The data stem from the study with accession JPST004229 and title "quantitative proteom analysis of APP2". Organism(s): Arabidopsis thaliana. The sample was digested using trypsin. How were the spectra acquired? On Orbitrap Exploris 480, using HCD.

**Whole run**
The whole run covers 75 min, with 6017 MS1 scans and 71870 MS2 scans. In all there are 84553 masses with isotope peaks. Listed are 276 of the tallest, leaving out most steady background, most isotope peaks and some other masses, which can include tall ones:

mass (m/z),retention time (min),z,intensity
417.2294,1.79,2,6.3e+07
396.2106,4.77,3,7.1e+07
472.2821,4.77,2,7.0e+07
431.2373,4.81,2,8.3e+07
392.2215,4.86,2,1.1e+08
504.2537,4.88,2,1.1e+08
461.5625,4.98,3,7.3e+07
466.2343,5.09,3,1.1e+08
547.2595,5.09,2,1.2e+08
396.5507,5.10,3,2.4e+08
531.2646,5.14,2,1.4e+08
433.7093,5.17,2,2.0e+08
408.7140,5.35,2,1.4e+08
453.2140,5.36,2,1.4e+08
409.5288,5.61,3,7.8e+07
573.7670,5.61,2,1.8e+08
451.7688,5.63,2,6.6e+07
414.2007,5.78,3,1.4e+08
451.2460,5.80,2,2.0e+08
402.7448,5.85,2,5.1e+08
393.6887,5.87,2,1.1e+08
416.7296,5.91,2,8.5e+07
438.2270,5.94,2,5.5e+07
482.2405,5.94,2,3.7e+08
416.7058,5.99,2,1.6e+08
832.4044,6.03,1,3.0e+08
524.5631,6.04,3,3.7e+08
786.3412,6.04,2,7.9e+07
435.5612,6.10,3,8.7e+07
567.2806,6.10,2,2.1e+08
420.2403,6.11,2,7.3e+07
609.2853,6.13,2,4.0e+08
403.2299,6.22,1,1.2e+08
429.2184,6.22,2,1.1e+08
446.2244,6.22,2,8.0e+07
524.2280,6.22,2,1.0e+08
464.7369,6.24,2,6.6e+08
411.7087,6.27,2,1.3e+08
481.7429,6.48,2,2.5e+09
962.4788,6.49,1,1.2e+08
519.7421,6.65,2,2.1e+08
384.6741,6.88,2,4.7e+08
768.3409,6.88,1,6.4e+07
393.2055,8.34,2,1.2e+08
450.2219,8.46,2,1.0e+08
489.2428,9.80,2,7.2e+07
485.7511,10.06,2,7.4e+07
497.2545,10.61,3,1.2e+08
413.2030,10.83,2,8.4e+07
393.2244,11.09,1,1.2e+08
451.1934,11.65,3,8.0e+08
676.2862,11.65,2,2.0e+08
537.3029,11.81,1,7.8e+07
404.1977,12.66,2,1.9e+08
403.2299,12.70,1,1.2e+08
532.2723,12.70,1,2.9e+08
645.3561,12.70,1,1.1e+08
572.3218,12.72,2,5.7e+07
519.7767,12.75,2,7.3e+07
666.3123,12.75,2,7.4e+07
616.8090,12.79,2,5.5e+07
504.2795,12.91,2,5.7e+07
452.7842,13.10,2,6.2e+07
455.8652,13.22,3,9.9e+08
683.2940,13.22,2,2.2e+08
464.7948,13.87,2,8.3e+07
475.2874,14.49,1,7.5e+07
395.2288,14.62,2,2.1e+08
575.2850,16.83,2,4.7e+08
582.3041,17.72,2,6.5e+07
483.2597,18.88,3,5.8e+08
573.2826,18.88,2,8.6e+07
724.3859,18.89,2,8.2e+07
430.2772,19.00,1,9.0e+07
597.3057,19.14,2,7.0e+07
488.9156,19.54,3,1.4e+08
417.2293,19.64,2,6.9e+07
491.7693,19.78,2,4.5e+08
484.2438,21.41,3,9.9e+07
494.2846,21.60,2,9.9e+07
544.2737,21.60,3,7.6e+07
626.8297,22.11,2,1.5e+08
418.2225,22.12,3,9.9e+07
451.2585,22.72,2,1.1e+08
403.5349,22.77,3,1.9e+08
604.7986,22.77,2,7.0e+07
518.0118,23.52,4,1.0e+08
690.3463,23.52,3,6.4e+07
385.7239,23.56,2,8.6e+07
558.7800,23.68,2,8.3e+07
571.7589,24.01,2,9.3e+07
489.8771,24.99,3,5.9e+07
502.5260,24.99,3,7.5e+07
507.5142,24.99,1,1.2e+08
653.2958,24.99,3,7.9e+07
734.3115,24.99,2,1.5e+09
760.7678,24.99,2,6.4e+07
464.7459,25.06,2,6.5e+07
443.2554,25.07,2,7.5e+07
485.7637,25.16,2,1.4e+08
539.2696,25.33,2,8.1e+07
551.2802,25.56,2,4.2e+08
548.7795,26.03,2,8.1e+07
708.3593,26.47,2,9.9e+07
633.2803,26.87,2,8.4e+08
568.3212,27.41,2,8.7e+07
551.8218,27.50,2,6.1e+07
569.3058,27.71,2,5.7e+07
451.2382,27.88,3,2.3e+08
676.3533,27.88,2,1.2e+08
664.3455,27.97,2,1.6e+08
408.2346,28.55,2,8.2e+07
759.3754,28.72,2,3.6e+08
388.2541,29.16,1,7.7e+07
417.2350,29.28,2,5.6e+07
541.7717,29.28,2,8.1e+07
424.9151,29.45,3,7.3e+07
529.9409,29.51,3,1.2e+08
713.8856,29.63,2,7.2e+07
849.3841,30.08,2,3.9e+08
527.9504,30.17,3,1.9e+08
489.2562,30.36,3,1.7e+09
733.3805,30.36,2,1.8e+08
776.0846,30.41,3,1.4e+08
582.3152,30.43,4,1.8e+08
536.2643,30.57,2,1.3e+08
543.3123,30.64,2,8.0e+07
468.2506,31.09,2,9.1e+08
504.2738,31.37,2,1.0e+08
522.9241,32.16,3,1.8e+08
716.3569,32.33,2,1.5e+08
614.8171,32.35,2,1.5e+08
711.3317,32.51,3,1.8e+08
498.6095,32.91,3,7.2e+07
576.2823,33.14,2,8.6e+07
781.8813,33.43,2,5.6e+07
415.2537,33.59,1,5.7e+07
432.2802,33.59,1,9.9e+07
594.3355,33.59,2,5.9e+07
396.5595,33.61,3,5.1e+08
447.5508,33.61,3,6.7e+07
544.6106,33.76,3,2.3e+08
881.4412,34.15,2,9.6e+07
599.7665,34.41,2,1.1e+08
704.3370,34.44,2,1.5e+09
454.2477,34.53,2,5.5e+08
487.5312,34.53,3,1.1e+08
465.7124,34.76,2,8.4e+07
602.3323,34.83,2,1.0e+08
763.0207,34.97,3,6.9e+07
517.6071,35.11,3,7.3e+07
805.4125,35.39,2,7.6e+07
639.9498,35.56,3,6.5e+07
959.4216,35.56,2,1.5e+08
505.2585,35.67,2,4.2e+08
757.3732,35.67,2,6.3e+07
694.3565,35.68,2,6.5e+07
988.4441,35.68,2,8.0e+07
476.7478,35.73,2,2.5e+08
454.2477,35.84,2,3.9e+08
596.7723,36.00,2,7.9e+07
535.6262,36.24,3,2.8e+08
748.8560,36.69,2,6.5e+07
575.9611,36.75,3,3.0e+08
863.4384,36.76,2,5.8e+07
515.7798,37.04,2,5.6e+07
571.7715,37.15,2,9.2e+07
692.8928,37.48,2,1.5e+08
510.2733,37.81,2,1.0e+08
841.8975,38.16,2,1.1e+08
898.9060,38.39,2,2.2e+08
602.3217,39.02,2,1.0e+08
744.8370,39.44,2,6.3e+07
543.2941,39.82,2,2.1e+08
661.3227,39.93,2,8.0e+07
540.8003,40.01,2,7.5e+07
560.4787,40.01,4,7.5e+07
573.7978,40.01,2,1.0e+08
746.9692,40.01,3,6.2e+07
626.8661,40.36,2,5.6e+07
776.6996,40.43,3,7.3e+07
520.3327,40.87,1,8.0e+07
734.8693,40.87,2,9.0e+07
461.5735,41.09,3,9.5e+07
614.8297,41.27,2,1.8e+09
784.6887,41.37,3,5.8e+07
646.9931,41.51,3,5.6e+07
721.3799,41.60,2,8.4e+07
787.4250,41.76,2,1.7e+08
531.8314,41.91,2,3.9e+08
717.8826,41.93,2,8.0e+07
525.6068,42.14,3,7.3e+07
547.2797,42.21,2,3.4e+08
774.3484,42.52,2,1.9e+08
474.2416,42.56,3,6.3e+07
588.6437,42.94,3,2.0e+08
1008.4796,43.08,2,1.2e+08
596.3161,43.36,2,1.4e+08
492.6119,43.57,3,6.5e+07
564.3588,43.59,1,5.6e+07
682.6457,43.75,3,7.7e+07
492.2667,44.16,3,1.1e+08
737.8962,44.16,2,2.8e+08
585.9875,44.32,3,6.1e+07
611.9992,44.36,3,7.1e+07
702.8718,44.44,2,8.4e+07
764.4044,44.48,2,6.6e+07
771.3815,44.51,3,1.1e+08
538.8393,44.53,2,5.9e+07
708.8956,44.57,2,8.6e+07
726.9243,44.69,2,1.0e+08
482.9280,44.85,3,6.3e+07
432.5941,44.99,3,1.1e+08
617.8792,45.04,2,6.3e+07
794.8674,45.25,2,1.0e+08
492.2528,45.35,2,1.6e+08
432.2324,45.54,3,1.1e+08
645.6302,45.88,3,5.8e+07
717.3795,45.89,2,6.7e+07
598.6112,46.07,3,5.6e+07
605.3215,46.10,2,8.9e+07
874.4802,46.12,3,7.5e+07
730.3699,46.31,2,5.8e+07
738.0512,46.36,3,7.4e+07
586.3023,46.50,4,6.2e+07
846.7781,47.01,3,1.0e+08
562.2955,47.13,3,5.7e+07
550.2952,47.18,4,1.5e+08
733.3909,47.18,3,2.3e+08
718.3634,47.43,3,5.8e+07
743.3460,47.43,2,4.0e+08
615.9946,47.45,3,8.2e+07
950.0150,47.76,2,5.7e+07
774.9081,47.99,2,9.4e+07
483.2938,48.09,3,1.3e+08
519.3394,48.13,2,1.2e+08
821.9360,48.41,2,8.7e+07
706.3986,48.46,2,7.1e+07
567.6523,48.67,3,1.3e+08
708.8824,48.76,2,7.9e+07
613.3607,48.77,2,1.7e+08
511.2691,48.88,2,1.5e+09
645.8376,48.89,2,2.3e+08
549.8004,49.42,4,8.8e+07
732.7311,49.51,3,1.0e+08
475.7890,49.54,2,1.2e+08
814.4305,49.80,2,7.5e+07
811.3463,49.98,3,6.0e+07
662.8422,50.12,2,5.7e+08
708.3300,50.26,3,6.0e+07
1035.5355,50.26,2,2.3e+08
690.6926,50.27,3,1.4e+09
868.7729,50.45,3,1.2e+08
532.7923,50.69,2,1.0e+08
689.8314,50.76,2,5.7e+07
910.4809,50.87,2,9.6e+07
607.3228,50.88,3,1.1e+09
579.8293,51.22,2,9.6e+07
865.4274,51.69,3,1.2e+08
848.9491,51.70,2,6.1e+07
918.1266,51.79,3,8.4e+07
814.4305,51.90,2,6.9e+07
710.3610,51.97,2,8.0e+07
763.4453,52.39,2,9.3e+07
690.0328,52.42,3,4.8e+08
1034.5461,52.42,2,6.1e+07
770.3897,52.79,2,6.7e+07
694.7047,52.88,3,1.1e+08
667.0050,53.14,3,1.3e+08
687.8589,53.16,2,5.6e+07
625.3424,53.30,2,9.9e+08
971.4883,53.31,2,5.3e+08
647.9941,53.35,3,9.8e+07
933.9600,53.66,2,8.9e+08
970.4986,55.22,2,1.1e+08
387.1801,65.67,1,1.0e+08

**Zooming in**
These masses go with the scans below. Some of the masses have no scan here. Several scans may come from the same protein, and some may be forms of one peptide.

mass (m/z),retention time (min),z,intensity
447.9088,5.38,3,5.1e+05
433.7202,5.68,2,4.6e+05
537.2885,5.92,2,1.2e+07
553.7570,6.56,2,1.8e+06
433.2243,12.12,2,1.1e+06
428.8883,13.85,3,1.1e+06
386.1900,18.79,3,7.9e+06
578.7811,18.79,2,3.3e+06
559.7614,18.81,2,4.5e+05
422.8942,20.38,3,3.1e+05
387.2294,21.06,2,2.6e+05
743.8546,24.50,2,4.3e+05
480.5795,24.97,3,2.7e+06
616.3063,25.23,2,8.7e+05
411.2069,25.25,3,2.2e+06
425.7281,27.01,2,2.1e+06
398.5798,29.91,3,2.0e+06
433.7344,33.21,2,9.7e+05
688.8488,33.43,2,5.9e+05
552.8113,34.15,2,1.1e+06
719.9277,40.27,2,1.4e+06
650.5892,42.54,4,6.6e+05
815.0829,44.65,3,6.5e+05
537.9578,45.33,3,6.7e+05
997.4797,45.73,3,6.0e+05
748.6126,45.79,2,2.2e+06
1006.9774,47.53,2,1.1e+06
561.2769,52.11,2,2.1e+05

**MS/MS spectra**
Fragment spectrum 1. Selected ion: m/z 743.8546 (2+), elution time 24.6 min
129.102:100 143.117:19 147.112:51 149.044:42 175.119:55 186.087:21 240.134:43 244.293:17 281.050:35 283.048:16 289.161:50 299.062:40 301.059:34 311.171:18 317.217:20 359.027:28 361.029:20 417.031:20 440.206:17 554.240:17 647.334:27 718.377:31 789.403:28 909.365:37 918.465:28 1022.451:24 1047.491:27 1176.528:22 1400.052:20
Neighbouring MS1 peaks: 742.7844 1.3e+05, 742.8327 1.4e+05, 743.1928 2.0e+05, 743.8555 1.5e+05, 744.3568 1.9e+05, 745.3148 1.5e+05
Peptide call: [-17.0265]-QKAEEEAAGSADGLK (near certain, 99%)
From: Calnexin homolog 1 (CNX1, P29402)
Matched peaks: 129.102: y1-H2O, 147.112: y1, 240.134: b2, 311.171: b3, 317.217: y3, 440.206: b4, 647.334: y7, 718.377: y8, 789.403: y9, 918.465: y10, 1047.491: y11, 1176.528: y12

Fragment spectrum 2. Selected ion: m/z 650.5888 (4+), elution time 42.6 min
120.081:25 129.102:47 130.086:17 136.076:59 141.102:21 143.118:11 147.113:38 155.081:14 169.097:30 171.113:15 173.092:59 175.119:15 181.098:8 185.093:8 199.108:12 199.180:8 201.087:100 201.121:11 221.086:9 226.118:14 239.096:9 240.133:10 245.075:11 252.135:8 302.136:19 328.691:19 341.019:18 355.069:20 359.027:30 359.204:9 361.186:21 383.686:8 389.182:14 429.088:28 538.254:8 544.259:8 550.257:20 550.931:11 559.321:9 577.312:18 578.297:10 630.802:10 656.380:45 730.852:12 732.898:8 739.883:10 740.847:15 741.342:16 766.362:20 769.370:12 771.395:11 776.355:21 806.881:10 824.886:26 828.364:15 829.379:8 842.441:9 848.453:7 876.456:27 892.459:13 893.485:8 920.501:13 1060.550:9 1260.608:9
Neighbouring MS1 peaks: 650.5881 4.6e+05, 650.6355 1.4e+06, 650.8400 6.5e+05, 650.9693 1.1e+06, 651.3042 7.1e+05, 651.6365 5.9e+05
Peptide call: RLSGYPTTPKEDDALLADPSLSPR (very likely, 90%)
From: COP9 signalosome complex subunit 3 (AT9943_LOCUS19111, A0A7G2FEI6)
Matched peaks: 136.076: Y immonium, 175.119: y1, 328.691: y6^2+, 359.204: y3, 559.321: y5, 577.312: b5, 656.380: y6, 730.852: b13^2+, 766.362: b14^2+, 771.395: y7, 842.441: y8, 876.456: b8

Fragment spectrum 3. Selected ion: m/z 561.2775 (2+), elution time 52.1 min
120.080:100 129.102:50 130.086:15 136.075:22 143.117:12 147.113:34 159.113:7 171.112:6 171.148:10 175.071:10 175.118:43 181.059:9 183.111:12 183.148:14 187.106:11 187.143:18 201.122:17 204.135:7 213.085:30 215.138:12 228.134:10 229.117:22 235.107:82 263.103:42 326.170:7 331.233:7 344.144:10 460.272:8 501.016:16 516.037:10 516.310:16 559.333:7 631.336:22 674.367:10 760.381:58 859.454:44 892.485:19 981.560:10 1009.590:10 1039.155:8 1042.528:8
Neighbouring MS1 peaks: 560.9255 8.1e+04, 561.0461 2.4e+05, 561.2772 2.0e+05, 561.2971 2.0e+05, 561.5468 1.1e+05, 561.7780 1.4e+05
Peptide call: DFVEDLLDR (near certain, 99%)
From: Nuclear cap-binding protein subunit 1 (ABH1, Q9SIU2)
Matched peaks: 120.080: F immonium, 175.118: y1, 201.122: int(VE-CO), 229.117: int(VE), 235.107: a2, 263.103: b2, 344.144: int(VED), 516.310: y4, 631.336: y5, 760.381: y6, 859.454: y7

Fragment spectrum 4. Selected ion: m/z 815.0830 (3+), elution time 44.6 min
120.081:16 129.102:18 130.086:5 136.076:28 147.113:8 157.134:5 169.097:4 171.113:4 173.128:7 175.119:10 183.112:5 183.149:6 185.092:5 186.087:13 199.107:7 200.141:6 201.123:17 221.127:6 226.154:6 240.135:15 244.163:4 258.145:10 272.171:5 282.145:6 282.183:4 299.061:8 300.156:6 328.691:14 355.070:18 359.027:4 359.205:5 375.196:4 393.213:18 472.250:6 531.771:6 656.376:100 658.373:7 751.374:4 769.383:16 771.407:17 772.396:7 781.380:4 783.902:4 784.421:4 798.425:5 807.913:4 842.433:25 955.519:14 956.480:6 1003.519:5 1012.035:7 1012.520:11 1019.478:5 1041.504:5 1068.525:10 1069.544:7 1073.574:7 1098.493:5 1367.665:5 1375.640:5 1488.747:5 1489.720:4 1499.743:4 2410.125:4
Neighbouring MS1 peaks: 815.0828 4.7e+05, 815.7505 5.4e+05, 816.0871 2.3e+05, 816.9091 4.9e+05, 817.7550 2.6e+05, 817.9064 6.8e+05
Relative to scan 2, this peptide measures about 156.10 Da lighter. Recurring here: scan 2's y1, y3, y6, y6^2+, y7 and y8.
Peptide call: LSGYPTTPKEDDALLADPSLSPR (near certain, 99%)
From: COP9 signalosome complex subunit 3 (AT9943_LOCUS19111, A0A7G2FEI6)
Matched peaks: 136.076: Y immonium, 171.113: int(PT-CO), 173.128: a2, 175.119: y1, 183.112: b2-H2O, 185.092: int(PS), 199.107: int(PT), 201.123: b2, 226.154: int(PK), 240.135: b3-H2O, 258.145: b3, 272.171: y2, 282.145: int(PTT-H2O), 300.156: int(PTT), 328.691: y6^2+, 359.205: y3, 656.376: y6, 771.407: y7, 842.433: y8, 955.519: y9, 1003.519: y19-NH3^2+, 1012.035: y19^2+, 1375.640: b13, 1488.747: b14

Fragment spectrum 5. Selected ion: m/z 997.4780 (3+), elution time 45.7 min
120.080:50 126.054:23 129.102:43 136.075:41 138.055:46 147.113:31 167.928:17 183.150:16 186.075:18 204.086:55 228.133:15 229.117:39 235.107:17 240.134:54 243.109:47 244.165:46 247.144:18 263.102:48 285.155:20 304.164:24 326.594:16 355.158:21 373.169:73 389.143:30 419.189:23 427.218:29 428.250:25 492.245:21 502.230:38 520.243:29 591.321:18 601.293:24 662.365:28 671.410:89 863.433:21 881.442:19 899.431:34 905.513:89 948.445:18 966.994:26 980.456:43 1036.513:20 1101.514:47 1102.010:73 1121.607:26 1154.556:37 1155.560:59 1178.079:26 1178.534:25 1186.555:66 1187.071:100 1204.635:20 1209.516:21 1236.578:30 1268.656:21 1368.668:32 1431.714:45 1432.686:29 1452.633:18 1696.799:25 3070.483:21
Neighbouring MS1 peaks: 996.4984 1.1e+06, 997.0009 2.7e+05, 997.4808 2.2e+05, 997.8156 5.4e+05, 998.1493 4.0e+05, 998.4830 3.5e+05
Peptide call: GSIDFVGINQYTTYYM[+15.9949]SEPHPTTKPK (very likely, 90%)
From: Beta-glucosidase 44 (BGLU44, Q9LV33)
Matched peaks: 120.080: F immonium, 129.102: y1-H2O, 136.075: Y immonium, 147.113: y1, 240.134: b3-H2O, 244.165: y2, 285.155: int(GIN), 304.164: int(FVG), 355.158: b4-H2O, 373.169: b4, 428.250: int(PTTK), 492.245: a5, 502.230: b5-H2O, 520.243: b5, 601.293: b6-H2O, 662.365: int(PHPTTK), 671.410: y6, 905.513: y8, 980.456: y16^2+, 1101.514: y18^2+, 1102.010: y18^2+ M+1, 1121.607: y10, 1186.555: y20^2+, 1204.635: y11-CH4SO, 1431.714: y12

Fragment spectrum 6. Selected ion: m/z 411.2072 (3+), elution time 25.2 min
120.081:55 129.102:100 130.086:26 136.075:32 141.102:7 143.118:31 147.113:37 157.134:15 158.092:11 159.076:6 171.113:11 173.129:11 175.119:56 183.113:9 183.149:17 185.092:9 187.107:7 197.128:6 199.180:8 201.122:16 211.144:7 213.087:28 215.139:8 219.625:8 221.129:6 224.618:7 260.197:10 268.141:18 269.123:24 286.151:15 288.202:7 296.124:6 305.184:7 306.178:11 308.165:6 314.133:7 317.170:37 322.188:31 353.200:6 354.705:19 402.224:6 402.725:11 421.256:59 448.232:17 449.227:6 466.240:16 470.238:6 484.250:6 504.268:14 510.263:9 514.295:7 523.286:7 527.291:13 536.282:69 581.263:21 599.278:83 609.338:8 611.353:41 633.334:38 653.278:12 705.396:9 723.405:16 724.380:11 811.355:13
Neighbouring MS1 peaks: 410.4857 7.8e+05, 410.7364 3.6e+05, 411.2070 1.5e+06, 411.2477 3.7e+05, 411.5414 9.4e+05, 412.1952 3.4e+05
Peptide call: ERPTDPDVFR (near certain, 99%)
From: Tetratricopeptide repeat (TPR)-like superfamily protein (At1g78915, F4IBX5)
Matched peaks: 120.081: F immonium, 158.092: y1-NH3, 175.119: y1, 185.092: int(DP-CO), 213.087: int(DP), 268.141: b2-H2O, 269.123: b2-NH3, 286.151: b2, 296.124: int(PTD-H2O), 308.165: y5-H2O^2+, 314.133: int(PTD), 317.170: y5^2+, 322.188: y2, 421.256: y3, 466.240: b4-H2O, 470.238: int(RPTD), 484.250: b4, 536.282: y4, 581.263: b5-H2O, 599.278: b5, 633.334: y5, 811.355: b7

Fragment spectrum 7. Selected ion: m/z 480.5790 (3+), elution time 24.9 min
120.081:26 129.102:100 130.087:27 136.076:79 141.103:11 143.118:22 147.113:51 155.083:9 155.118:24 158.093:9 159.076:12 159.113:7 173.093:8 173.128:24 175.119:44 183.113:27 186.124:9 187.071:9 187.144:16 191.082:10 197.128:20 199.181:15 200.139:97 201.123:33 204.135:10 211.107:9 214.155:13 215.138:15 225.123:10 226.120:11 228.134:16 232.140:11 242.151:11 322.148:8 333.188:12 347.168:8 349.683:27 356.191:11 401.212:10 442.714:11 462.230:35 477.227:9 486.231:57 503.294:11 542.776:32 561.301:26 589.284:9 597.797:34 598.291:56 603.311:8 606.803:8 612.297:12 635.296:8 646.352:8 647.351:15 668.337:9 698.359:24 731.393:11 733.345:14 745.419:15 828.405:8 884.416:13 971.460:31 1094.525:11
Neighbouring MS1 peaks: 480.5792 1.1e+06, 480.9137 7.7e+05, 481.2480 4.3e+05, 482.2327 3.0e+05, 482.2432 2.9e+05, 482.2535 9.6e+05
Peptide call: NLQLSGEHVEASR (near certain, 99%)
From: 3-ketoacyl-CoA synthase 5 (KCS5, Q9C6L5) (or a close relative)
Matched peaks: 158.093: y1-NH3, 159.076: int(AS), 173.128: int(LS-CO), 175.119: y1, 183.113: int(LS-H2O), 187.071: int(GE), 200.139: a2, 201.123: int(LS), 211.107: b2-NH3, 214.155: int(LQ-CO), 228.134: b2, 242.151: int(LQ), 333.188: y3, 349.683: y6^2+, 356.191: b3, 442.714: y8^2+, 462.230: y4, 477.227: y9-H2O^2+, 486.231: y9^2+, 542.776: y10^2+, 561.301: y5, 597.797: y11-H2O^2+, 598.291: y11-NH3^2+, 606.803: y11^2+, 698.359: y6, 884.416: y8, 971.460: y9

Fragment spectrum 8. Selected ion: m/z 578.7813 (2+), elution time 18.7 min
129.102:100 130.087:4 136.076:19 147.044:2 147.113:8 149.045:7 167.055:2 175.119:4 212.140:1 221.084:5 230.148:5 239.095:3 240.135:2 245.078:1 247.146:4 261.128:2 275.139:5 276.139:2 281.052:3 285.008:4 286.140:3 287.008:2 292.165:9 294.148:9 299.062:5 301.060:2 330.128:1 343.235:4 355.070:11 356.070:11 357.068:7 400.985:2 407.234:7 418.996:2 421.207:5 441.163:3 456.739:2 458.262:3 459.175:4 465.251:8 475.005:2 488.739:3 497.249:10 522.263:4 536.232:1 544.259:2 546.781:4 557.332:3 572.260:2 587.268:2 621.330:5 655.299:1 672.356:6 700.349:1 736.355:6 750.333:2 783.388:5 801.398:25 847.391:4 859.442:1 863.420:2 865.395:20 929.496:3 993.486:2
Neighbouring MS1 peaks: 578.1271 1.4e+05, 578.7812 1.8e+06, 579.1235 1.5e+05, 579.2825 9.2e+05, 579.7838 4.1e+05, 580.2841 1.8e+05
Peptide call: YKEDVDLM[+15.9949]K (near certain, 99%)
From: Beta-glucosidase 44 (BGLU44, Q9LV33)
Matched peaks: 129.102: y1-H2O, 130.087: y1-NH3, 136.076: Y immonium, 147.113: y1, 230.148: y2-CH4SO, 275.139: b2-NH3, 276.139: y2-H2O, 292.165: b2, 294.148: y2, 330.128: int(DVD), 343.235: y3-CH4SO, 407.234: y3, 421.207: b3, 458.262: y4-CH4SO, 459.175: int(EDVD), 465.251: y8-CH4SO^2+, 488.739: y8-NH3^2+, 497.249: y8^2+, 522.263: y4, 536.232: b4, 546.781: precursor-CH4SO^2+, 557.332: y5-CH4SO, 621.330: y5, 672.356: y6-CH4SO, 736.355: y6, 750.333: b6, 801.398: y7-CH4SO, 847.391: y7-H2O, 863.420: b7, 865.395: y7, 929.496: y8-CH4SO, 993.486: y8

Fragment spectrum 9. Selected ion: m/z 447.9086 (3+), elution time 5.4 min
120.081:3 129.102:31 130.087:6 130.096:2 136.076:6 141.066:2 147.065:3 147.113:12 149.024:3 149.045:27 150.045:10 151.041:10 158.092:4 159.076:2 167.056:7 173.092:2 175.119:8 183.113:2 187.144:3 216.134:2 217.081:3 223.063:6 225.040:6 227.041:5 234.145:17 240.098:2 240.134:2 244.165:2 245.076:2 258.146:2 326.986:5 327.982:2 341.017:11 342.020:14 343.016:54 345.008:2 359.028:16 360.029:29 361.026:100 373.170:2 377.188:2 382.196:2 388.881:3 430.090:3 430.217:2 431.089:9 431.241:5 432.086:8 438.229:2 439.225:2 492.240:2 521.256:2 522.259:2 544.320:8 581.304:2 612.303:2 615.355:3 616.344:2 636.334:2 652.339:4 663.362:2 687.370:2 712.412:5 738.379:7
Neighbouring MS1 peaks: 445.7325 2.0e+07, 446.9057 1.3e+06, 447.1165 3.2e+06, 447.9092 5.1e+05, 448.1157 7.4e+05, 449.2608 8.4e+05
Peptide call: KEEKDPALQQR (very likely, 90%)
From: Tetratricopeptide repeat (TPR)-like superfamily protein (At1g78915, F4IBX5)
Matched peaks: 158.092: y1-NH3, 175.119: y1, 240.134: b2-H2O, 258.146: b2, 431.241: y3, 544.320: y4, 612.303: b5-H2O, 615.355: y5, 712.412: y6

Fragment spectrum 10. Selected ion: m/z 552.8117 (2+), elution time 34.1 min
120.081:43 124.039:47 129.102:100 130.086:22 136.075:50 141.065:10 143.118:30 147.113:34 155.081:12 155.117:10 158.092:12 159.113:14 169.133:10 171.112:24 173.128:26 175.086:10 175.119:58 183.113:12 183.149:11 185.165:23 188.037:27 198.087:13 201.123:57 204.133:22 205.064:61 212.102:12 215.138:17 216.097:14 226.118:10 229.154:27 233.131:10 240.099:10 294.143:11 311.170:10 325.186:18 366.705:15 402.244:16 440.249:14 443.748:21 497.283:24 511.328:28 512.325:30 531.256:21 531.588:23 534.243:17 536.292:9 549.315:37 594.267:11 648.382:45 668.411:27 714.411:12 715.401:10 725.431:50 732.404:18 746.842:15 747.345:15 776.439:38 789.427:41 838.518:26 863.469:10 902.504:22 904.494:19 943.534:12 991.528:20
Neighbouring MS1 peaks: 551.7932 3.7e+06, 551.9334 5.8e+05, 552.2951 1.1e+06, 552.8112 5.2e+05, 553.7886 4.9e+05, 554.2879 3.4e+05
Peptide call: LSQQVFQVR (near certain, 99%)
From: COP9 signalosome complex subunit 3 (AT9943_LOCUS19111, A0A7G2FEI6)
Matched peaks: 120.081: F immonium, 158.092: y1-NH3, 173.128: a2, 175.119: y1, 183.113: b2-H2O, 201.123: b2, 311.170: b3-H2O, 402.244: y3, 549.315: y4, 648.382: y5, 776.439: y6, 904.494: y7, 991.528: y8

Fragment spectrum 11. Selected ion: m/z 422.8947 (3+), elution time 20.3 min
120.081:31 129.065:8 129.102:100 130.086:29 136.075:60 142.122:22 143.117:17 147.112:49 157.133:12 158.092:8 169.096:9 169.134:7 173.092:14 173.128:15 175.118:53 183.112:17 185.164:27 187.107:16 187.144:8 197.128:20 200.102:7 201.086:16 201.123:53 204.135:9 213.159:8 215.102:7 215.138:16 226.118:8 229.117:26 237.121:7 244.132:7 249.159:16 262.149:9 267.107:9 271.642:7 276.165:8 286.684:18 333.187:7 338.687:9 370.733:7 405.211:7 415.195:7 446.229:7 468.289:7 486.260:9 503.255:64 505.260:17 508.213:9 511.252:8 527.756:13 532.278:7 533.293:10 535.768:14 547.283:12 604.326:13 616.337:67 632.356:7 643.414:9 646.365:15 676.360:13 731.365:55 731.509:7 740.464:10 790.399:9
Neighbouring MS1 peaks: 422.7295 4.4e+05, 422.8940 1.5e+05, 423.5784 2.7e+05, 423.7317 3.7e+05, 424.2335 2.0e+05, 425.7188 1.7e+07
Peptide call: VLYTDKDVSAR (near certain, 99%)
From: Ureidoglycolate hydrolase (UAH, Q8VXY9)
Matched peaks: 136.075: Y immonium, 158.092: y1-NH3, 175.118: y1, 185.164: a2, 213.159: b2, 333.187: y3, 446.229: y8^2+, 527.756: y9^2+, 547.283: y5, 790.399: y7

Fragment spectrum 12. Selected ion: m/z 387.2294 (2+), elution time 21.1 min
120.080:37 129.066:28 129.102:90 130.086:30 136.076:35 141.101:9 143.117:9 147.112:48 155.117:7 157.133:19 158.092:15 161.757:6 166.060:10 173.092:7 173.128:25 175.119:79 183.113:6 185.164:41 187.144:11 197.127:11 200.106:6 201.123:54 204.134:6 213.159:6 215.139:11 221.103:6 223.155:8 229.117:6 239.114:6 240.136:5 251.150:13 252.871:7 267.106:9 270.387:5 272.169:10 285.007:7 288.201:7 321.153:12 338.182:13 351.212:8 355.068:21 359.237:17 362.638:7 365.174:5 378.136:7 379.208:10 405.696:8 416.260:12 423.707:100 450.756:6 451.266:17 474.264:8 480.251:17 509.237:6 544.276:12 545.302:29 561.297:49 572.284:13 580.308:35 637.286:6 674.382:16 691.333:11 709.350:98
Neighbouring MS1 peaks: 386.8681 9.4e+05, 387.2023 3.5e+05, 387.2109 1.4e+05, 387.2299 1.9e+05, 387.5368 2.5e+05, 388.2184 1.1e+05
Peptide call: VLSDIAR (likely, 75%)
Matched peaks: 158.092: y1-NH3, 175.119: y1, 185.164: a2, 213.159: b2, 359.237: y3, 474.264: y4, 544.276: y5-NH3, 561.297: y5, 674.382: y6

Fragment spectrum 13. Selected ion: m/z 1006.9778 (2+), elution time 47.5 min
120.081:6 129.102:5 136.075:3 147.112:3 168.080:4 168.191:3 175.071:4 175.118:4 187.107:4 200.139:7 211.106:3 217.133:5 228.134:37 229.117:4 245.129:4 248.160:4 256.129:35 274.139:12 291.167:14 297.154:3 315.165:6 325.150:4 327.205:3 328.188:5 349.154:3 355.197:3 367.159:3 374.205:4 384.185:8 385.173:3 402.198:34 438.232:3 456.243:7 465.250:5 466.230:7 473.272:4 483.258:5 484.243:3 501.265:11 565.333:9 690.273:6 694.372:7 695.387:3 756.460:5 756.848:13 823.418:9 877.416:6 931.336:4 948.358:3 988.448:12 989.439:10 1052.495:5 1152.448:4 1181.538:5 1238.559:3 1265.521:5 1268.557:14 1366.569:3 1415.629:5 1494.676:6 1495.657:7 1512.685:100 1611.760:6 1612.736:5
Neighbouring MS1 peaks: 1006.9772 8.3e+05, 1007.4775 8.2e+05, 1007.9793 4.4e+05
Peptide call: SSVQVPFSENDEEGFLTK (near certain, 99%)
From: Rhodanese-like domain-containing protein 4A, chloroplastic (STR4A, Q56XR7)
Matched peaks: 120.081: F immonium, 129.102: y1-H2O, 147.112: y1, 175.071: b2, 187.107: int(SV), 200.139: int(VQ-CO), 217.133: int(PF-CO), 228.134: int(VQ), 245.129: int(PF), 248.160: y2, 256.129: b3-H2O, 274.139: b3, 297.154: int(SVQ-H2O), 315.165: int(SVQ), 374.205: a4, 384.185: b4-H2O, 385.173: b4-NH3, 402.198: b4, 473.272: a5, 483.258: b5-H2O, 484.243: b5-NH3, 501.265: b5, 565.333: y5, 690.273: int(PFSEND), 694.372: y6, 756.848: y13^2+, 823.418: y7, 1052.495: y9, 1181.538: y10, 1268.557: y11, 1415.629: y12, 1494.676: y13-H2O, 1495.657: y13-NH3, 1512.685: y13, 1611.760: y14

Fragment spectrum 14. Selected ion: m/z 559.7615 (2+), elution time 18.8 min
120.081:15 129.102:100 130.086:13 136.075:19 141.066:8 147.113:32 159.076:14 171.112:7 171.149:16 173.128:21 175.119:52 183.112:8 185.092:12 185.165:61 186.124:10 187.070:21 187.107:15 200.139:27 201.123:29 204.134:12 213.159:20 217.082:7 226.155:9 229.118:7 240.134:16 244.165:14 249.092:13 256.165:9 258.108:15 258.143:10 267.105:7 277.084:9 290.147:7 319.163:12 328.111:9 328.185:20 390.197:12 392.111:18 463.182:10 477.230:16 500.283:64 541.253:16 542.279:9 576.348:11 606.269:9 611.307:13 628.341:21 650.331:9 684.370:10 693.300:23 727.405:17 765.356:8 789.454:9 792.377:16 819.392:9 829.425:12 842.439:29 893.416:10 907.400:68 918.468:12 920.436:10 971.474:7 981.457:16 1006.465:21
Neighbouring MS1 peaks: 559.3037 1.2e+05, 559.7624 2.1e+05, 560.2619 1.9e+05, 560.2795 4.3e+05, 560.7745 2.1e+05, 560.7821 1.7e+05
Peptide call: M[+15.9949]EDVQPIDR (near certain, 99%)
From: Nuclear cap-binding protein subunit 1 (ABH1, Q9SIU2)
Matched peaks: 175.119: y1, 249.092: a2, 277.084: b2, 290.147: y2, 328.111: b3-CH4SO, 392.111: b3, 477.230: y8-H2O^2+, 500.283: y4, 611.307: y5-NH3, 628.341: y5, 727.405: y6, 842.439: y7, 971.474: y8
Likely co-fragmented peptide: IVDVSESAGDK (2+), giving 147.113: y1, 213.159: b2, 319.163: y3, 328.185: b3, 390.197: y4, 606.269: y6, 693.300: y7, 792.377: y8, 907.400: y9, 1006.465: y10

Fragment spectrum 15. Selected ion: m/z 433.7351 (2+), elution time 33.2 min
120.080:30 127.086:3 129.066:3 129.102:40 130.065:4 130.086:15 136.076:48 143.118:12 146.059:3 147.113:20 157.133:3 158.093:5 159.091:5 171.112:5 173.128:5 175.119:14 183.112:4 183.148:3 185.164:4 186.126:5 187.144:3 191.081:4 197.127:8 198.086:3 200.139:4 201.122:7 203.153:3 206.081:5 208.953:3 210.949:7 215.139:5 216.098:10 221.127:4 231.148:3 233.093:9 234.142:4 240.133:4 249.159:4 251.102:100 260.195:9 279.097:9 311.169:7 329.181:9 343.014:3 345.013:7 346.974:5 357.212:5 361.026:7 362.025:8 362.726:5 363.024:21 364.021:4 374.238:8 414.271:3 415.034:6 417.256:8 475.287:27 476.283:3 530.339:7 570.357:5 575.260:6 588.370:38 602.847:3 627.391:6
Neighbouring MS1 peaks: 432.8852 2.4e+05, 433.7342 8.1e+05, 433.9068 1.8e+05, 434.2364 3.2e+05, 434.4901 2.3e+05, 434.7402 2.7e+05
Peptide call: DYLTNLK (near certain, 98%)
From: Beta-glucosidase 44 (BGLU44, Q9LV33)
Matched peaks: 129.102: y1-H2O, 130.086: y1-NH3, 136.076: Y immonium, 147.113: y1, 187.144: int(LT-CO), 197.127: int(LT-H2O), 198.086: int(TN-H2O), 215.139: int(LT), 216.098: int(TN), 251.102: a2, 260.195: y2, 279.097: b2, 311.169: int(LTN-H2O), 329.181: int(LTN), 357.212: y3-NH3, 374.238: y3, 475.287: y4, 570.357: y5-H2O, 588.370: y5

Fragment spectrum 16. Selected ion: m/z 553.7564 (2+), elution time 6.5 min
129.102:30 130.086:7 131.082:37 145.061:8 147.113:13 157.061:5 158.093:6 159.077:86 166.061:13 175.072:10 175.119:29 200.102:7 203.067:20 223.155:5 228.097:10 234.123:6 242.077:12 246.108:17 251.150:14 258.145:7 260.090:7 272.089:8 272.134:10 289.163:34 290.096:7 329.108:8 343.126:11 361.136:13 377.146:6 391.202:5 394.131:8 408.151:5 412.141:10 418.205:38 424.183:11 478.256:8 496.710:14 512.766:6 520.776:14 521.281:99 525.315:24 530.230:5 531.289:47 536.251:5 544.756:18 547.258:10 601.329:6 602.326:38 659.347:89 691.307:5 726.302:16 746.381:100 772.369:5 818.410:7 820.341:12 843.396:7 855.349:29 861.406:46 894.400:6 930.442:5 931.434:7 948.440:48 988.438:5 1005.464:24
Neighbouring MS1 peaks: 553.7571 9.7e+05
Peptide call: TGSDSGAIENR (near certain, 99%)
From: Protein BOLA1, chloroplastic (BOLA1, Q682I1)
Matched peaks: 131.082: a2, 145.061: int(GS), 158.093: y1-NH3, 159.077: b2, 175.072: int(SD-CO), 175.119: y1, 203.067: int(SD), 228.097: b3-H2O, 242.077: int(GSD-H2O), 246.108: b3, 260.090: int(GSD), 272.089: int(SDS-H2O), 272.134: y2-NH3, 289.163: y2, 290.096: int(SDS), 343.126: b4-H2O, 361.136: b4, 418.205: y3, 531.289: y4, 544.756: precursor-H2O^2+, 602.326: y5, 659.347: y6, 746.381: y7, 843.396: y8-H2O, 861.406: y8, 948.440: y9, 988.438: y10-NH3, 1005.464: y10

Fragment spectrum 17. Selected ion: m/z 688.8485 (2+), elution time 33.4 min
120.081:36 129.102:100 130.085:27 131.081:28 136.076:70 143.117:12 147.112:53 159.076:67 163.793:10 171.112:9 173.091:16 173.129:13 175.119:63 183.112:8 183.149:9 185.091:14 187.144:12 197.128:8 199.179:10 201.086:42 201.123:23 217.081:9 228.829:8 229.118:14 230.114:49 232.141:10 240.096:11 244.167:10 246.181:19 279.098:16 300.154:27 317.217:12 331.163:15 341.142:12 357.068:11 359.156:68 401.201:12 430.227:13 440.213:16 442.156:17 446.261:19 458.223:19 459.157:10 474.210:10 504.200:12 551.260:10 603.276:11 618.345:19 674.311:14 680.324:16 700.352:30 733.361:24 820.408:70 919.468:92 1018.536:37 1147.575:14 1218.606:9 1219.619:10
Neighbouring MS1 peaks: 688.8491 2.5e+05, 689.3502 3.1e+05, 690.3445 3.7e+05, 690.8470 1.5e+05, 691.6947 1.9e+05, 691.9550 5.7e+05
Peptide call: SAAEVVSDTAEAVK (near certain, 99%)
From: hypothetical protein (AN1_LOCUS1815, A0A654EBA5)
Matched peaks: 129.102: y1-H2O, 130.085: y1-NH3, 131.081: a2, 143.117: int(AV-CO), 147.112: y1, 159.076: b2, 171.112: int(AV), 173.091: int(TA), 201.086: int(AE), 201.123: int(EV-CO), 217.081: int(DT), 229.118: int(EV), 230.114: b3, 246.181: y2, 300.154: int(AEV), 317.217: y3, 341.142: b4-H2O, 359.156: b4, 401.201: int(VVSD), 430.227: a5, 440.213: b5-H2O, 446.261: y4, 458.223: b5, 618.345: y6, 680.324: precursor-NH3^2+, 733.361: y7, 820.408: y8, 919.468: y9, 1018.536: y10, 1147.575: y11, 1218.606: y12, 1219.619: y12 M+1

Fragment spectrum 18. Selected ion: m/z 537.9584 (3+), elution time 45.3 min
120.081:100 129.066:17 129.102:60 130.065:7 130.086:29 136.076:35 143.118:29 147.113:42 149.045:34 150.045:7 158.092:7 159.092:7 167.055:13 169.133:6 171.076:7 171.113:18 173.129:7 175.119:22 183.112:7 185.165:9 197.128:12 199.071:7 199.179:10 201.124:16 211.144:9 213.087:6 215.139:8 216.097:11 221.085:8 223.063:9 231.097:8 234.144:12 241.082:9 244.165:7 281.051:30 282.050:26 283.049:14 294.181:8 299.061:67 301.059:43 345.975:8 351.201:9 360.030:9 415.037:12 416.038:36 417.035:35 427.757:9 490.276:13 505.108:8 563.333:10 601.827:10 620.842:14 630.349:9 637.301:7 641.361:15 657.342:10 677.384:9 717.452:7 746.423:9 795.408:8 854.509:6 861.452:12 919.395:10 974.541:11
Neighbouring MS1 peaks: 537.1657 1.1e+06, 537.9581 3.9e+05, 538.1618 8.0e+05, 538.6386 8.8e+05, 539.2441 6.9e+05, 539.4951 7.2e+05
Peptide call: EELDTGLHALSIVSK (near certain, 99%)
From: Protein BOLA1, chloroplastic (BOLA1, Q682I1)
Matched peaks: 129.102: y1-H2O, 130.086: y1-NH3, 147.113: y1, 215.139: y4-NH3^2+, 231.097: a2, 234.144: y2, 241.082: b2-H2O, 427.757: y8^2+, 563.333: y11^2+, 620.842: y12^2+, 677.384: y13^2+, 717.452: y7, 854.509: y8

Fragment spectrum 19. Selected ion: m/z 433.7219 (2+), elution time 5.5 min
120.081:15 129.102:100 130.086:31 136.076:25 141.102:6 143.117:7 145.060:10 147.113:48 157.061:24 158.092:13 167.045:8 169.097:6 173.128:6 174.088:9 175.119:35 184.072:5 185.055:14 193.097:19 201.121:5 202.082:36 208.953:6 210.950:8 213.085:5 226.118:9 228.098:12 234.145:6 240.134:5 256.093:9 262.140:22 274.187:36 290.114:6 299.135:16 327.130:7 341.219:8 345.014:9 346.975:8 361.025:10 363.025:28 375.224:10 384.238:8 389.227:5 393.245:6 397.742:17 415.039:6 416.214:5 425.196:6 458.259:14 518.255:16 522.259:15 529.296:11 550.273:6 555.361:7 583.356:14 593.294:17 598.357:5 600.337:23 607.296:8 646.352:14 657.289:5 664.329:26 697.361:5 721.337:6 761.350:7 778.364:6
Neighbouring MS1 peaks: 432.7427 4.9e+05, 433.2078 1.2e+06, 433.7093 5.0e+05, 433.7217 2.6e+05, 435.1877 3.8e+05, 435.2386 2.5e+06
Peptide call: no reliable match

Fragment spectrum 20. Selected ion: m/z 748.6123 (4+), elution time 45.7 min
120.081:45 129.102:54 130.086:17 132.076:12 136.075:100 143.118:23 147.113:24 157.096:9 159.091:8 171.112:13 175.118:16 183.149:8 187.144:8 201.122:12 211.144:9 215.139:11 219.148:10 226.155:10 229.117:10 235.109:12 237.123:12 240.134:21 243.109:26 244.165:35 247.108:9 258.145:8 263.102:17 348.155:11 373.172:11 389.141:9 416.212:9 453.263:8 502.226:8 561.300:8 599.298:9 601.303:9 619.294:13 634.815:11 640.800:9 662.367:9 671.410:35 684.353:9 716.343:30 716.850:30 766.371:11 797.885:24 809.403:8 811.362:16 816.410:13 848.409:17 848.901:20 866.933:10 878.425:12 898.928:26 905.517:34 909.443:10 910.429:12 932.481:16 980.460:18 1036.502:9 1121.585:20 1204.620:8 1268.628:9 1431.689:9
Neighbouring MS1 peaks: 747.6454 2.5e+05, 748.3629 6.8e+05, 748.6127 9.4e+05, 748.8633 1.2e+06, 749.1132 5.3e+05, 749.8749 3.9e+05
Peptide call: GSIDFVGINQYTTYYM[+15.9949]SEPHPTTKPK with an M+1 precursor (near certain, 99%)
From: Beta-glucosidase 44 (BGLU44, Q9LV33)
Matched peaks: 120.081: F immonium, 129.102: y1-H2O, 130.086: y1-NH3, 136.075: Y immonium, 143.118: int(GI-CO), 147.113: y1, 157.096: int(VG), 171.112: int(GI), 201.122: int(SI), 226.155: y2-H2O, 229.117: int(ID), 235.109: int(DF-CO), 240.134: b3-H2O, 243.109: int(NQ), 244.165: y2, 258.145: b3, 263.102: int(DF), 373.172: b4, 453.263: y8^2+, 502.226: b5-H2O, 561.300: y10^2+, 601.303: b6-H2O, 634.815: y11^2+, 671.410: y6, 684.353: y12-CH4SO^2+, 716.343: y12^2+, 716.850: y12^2+ M+1, 797.885: y13^2+, 816.410: y14-CH4SO^2+, 848.409: y14^2+, 866.933: y15-CH4SO^2+, 898.928: y15^2+, 905.517: y8, 980.460: y16^2+, 1121.585: y10, 1268.628: y11, 1431.689: y12

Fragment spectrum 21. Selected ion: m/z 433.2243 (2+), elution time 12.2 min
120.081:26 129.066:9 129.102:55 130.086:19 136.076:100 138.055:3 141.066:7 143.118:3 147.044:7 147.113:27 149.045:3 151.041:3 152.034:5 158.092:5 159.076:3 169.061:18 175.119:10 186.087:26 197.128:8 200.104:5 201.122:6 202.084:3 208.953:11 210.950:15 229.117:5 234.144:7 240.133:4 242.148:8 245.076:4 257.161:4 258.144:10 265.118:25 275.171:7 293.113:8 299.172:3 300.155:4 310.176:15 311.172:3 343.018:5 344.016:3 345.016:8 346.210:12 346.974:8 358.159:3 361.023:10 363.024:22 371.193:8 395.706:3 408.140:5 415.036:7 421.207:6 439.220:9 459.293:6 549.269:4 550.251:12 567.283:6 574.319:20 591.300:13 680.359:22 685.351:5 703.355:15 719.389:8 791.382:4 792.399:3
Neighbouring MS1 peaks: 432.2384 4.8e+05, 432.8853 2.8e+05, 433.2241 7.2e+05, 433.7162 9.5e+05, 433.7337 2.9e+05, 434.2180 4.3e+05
Peptide call: GQLQEYK (near certain, 99%)
From: D-xylose-proton symporter-like 3, chloroplastic (At5g59250, Q0WWW9)
Matched peaks: 129.102: y1-H2O, 130.086: y1-NH3, 136.076: Y immonium, 147.113: y1, 158.092: a2, 169.061: b2-NH3, 186.087: b2, 299.172: b3, 310.176: y2, 371.193: int(LQE), 395.706: y6-H2O^2+, 421.207: y3-H2O, 439.220: y3, 549.269: y4-H2O, 550.251: y4-NH3, 567.283: y4, 680.359: y5

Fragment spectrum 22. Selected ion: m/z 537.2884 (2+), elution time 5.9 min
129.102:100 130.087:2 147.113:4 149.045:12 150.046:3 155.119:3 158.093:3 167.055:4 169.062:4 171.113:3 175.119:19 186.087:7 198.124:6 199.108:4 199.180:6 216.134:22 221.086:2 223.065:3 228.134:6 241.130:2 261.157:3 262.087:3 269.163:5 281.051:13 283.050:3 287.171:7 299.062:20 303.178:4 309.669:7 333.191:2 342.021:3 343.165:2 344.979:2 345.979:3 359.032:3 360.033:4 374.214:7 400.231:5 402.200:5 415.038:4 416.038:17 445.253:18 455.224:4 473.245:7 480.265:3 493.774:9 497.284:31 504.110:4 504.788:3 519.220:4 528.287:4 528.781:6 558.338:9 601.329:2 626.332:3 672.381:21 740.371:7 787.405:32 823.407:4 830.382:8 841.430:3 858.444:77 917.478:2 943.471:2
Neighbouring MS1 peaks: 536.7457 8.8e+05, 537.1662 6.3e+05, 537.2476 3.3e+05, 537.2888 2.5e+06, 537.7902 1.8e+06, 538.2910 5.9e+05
Peptide call: SKADNLAAQR (near certain, 99%)
From: Beta-glucosidase 44 (BGLU44, Q9LV33)
Matched peaks: 158.093: y1-NH3, 175.119: y1, 198.124: b2-H2O, 199.108: b2-NH3, 216.134: b2, 228.134: int(NL), 269.163: b3-H2O, 287.171: b3, 303.178: y2, 374.214: y3, 402.200: b4, 445.253: y4, 493.774: y9^2+, 528.287: precursor-H2O^2+, 528.781: precursor-NH3^2+, 558.338: y5, 672.381: y6, 787.405: y7, 858.444: y8

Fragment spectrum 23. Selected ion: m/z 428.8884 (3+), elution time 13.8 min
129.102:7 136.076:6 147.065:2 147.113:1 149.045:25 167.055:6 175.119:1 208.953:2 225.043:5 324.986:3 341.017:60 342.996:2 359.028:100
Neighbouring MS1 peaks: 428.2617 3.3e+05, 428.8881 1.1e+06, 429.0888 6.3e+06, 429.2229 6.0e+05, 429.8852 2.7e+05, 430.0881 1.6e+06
Peptide call: YKEDVDLM[+15.9949]KK (toss-up, 60%)
From: Beta-glucosidase 44 (BGLU44, Q9LV33), if the peptide is right
Matched peaks: 129.102: y1-H2O, 136.076: Y immonium, 147.113: y1

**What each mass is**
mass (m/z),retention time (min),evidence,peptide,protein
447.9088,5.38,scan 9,KEEKDPALQQR,Tetratricopeptide repeat (TPR)-like superfamily protein (F4IBX5)
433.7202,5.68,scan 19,no label,-
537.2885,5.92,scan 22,SKADNLAAQR,BGLU44
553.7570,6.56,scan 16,TGSDSGAIENR,BOLA1
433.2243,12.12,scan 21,GQLQEYK,At5g59250
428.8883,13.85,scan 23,YKEDVDLM[+15.9949]KK (uncertain),"BGLU44, if the peptide is right"
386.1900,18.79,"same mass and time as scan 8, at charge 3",YKEDVDLM[+15.9949]K,BGLU44
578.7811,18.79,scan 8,YKEDVDLM[+15.9949]K,BGLU44
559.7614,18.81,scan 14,M[+15.9949]EDVQPIDR,ABH1
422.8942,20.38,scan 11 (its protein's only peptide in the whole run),VLYTDKDVSAR,UAH (rests on one peptide)
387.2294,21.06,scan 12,VLSDIAR (uncertain),-
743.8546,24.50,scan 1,[-17.0265]-QKAEEEAAGSADGLK,CNX1
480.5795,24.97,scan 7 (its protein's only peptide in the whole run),NLQLSGEHVEASR,KCS5 (or a close relative) (rests on one peptide)
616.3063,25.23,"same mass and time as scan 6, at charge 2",ERPTDPDVFR,Tetratricopeptide repeat (TPR)-like superfamily protein (F4IBX5)
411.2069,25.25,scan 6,ERPTDPDVFR,Tetratricopeptide repeat (TPR)-like superfamily protein (F4IBX5)
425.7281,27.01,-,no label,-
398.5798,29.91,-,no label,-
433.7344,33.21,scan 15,DYLTNLK,BGLU44
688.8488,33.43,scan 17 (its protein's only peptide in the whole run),SAAEVVSDTAEAVK,hypothetical protein (A0A654EBA5) (rests on one peptide)
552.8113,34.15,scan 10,LSQQVFQVR,COP9 signalosome complex subunit 3 (A0A7G2FEI6)
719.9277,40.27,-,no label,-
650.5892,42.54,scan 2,RLSGYPTTPKEDDALLADPSLSPR,COP9 signalosome complex subunit 3 (A0A7G2FEI6)
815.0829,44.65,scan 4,LSGYPTTPKEDDALLADPSLSPR,COP9 signalosome complex subunit 3 (A0A7G2FEI6)
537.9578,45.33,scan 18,EELDTGLHALSIVSK,BOLA1
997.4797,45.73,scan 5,GSIDFVGINQYTTYYM[+15.9949]SEPHPTTKPK,BGLU44
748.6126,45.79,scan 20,GSIDFVGINQYTTYYM[+15.9949]SEPHPTTKPK with an M+1 precursor,BGLU44
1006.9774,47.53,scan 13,SSVQVPFSENDEEGFLTK,STR4A
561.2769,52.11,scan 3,DFVEDLLDR,ABH1

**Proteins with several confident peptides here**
- Scans 2, 4 and 10: 3 peptides of COP9 signalosome complex subunit 3 (AT9943_LOCUS19111, A0A7G2FEI6). These scans cover residues 786-794 and 852-875 of its 921 residues.
- Scans 3 and 14: 2 peptides of Nuclear cap-binding protein subunit 1 (ABH1, Q9SIU2). These scans cover residues 215-223 and 302-310 of its 848 residues.
- Scans 5, 8, 15, 20 and 22: 4 peptides of Beta-glucosidase 44 (BGLU44, Q9LV33). These scans cover residues 99-107, 285-294, 337-362 and 445-451 of its 512 residues. Scan 23 may belong here too.
- Scans 6 and 9: 2 peptides of Tetratricopeptide repeat (TPR)-like superfamily protein (At1g78915, F4IBX5). These scans cover residues 37-47 and 237-246 of its 405 residues.
- Scans 16 and 18: 2 peptides of Protein BOLA1, chloroplastic (BOLA1, Q682I1). These scans cover residues 58-68 and 137-151 of its 160 residues.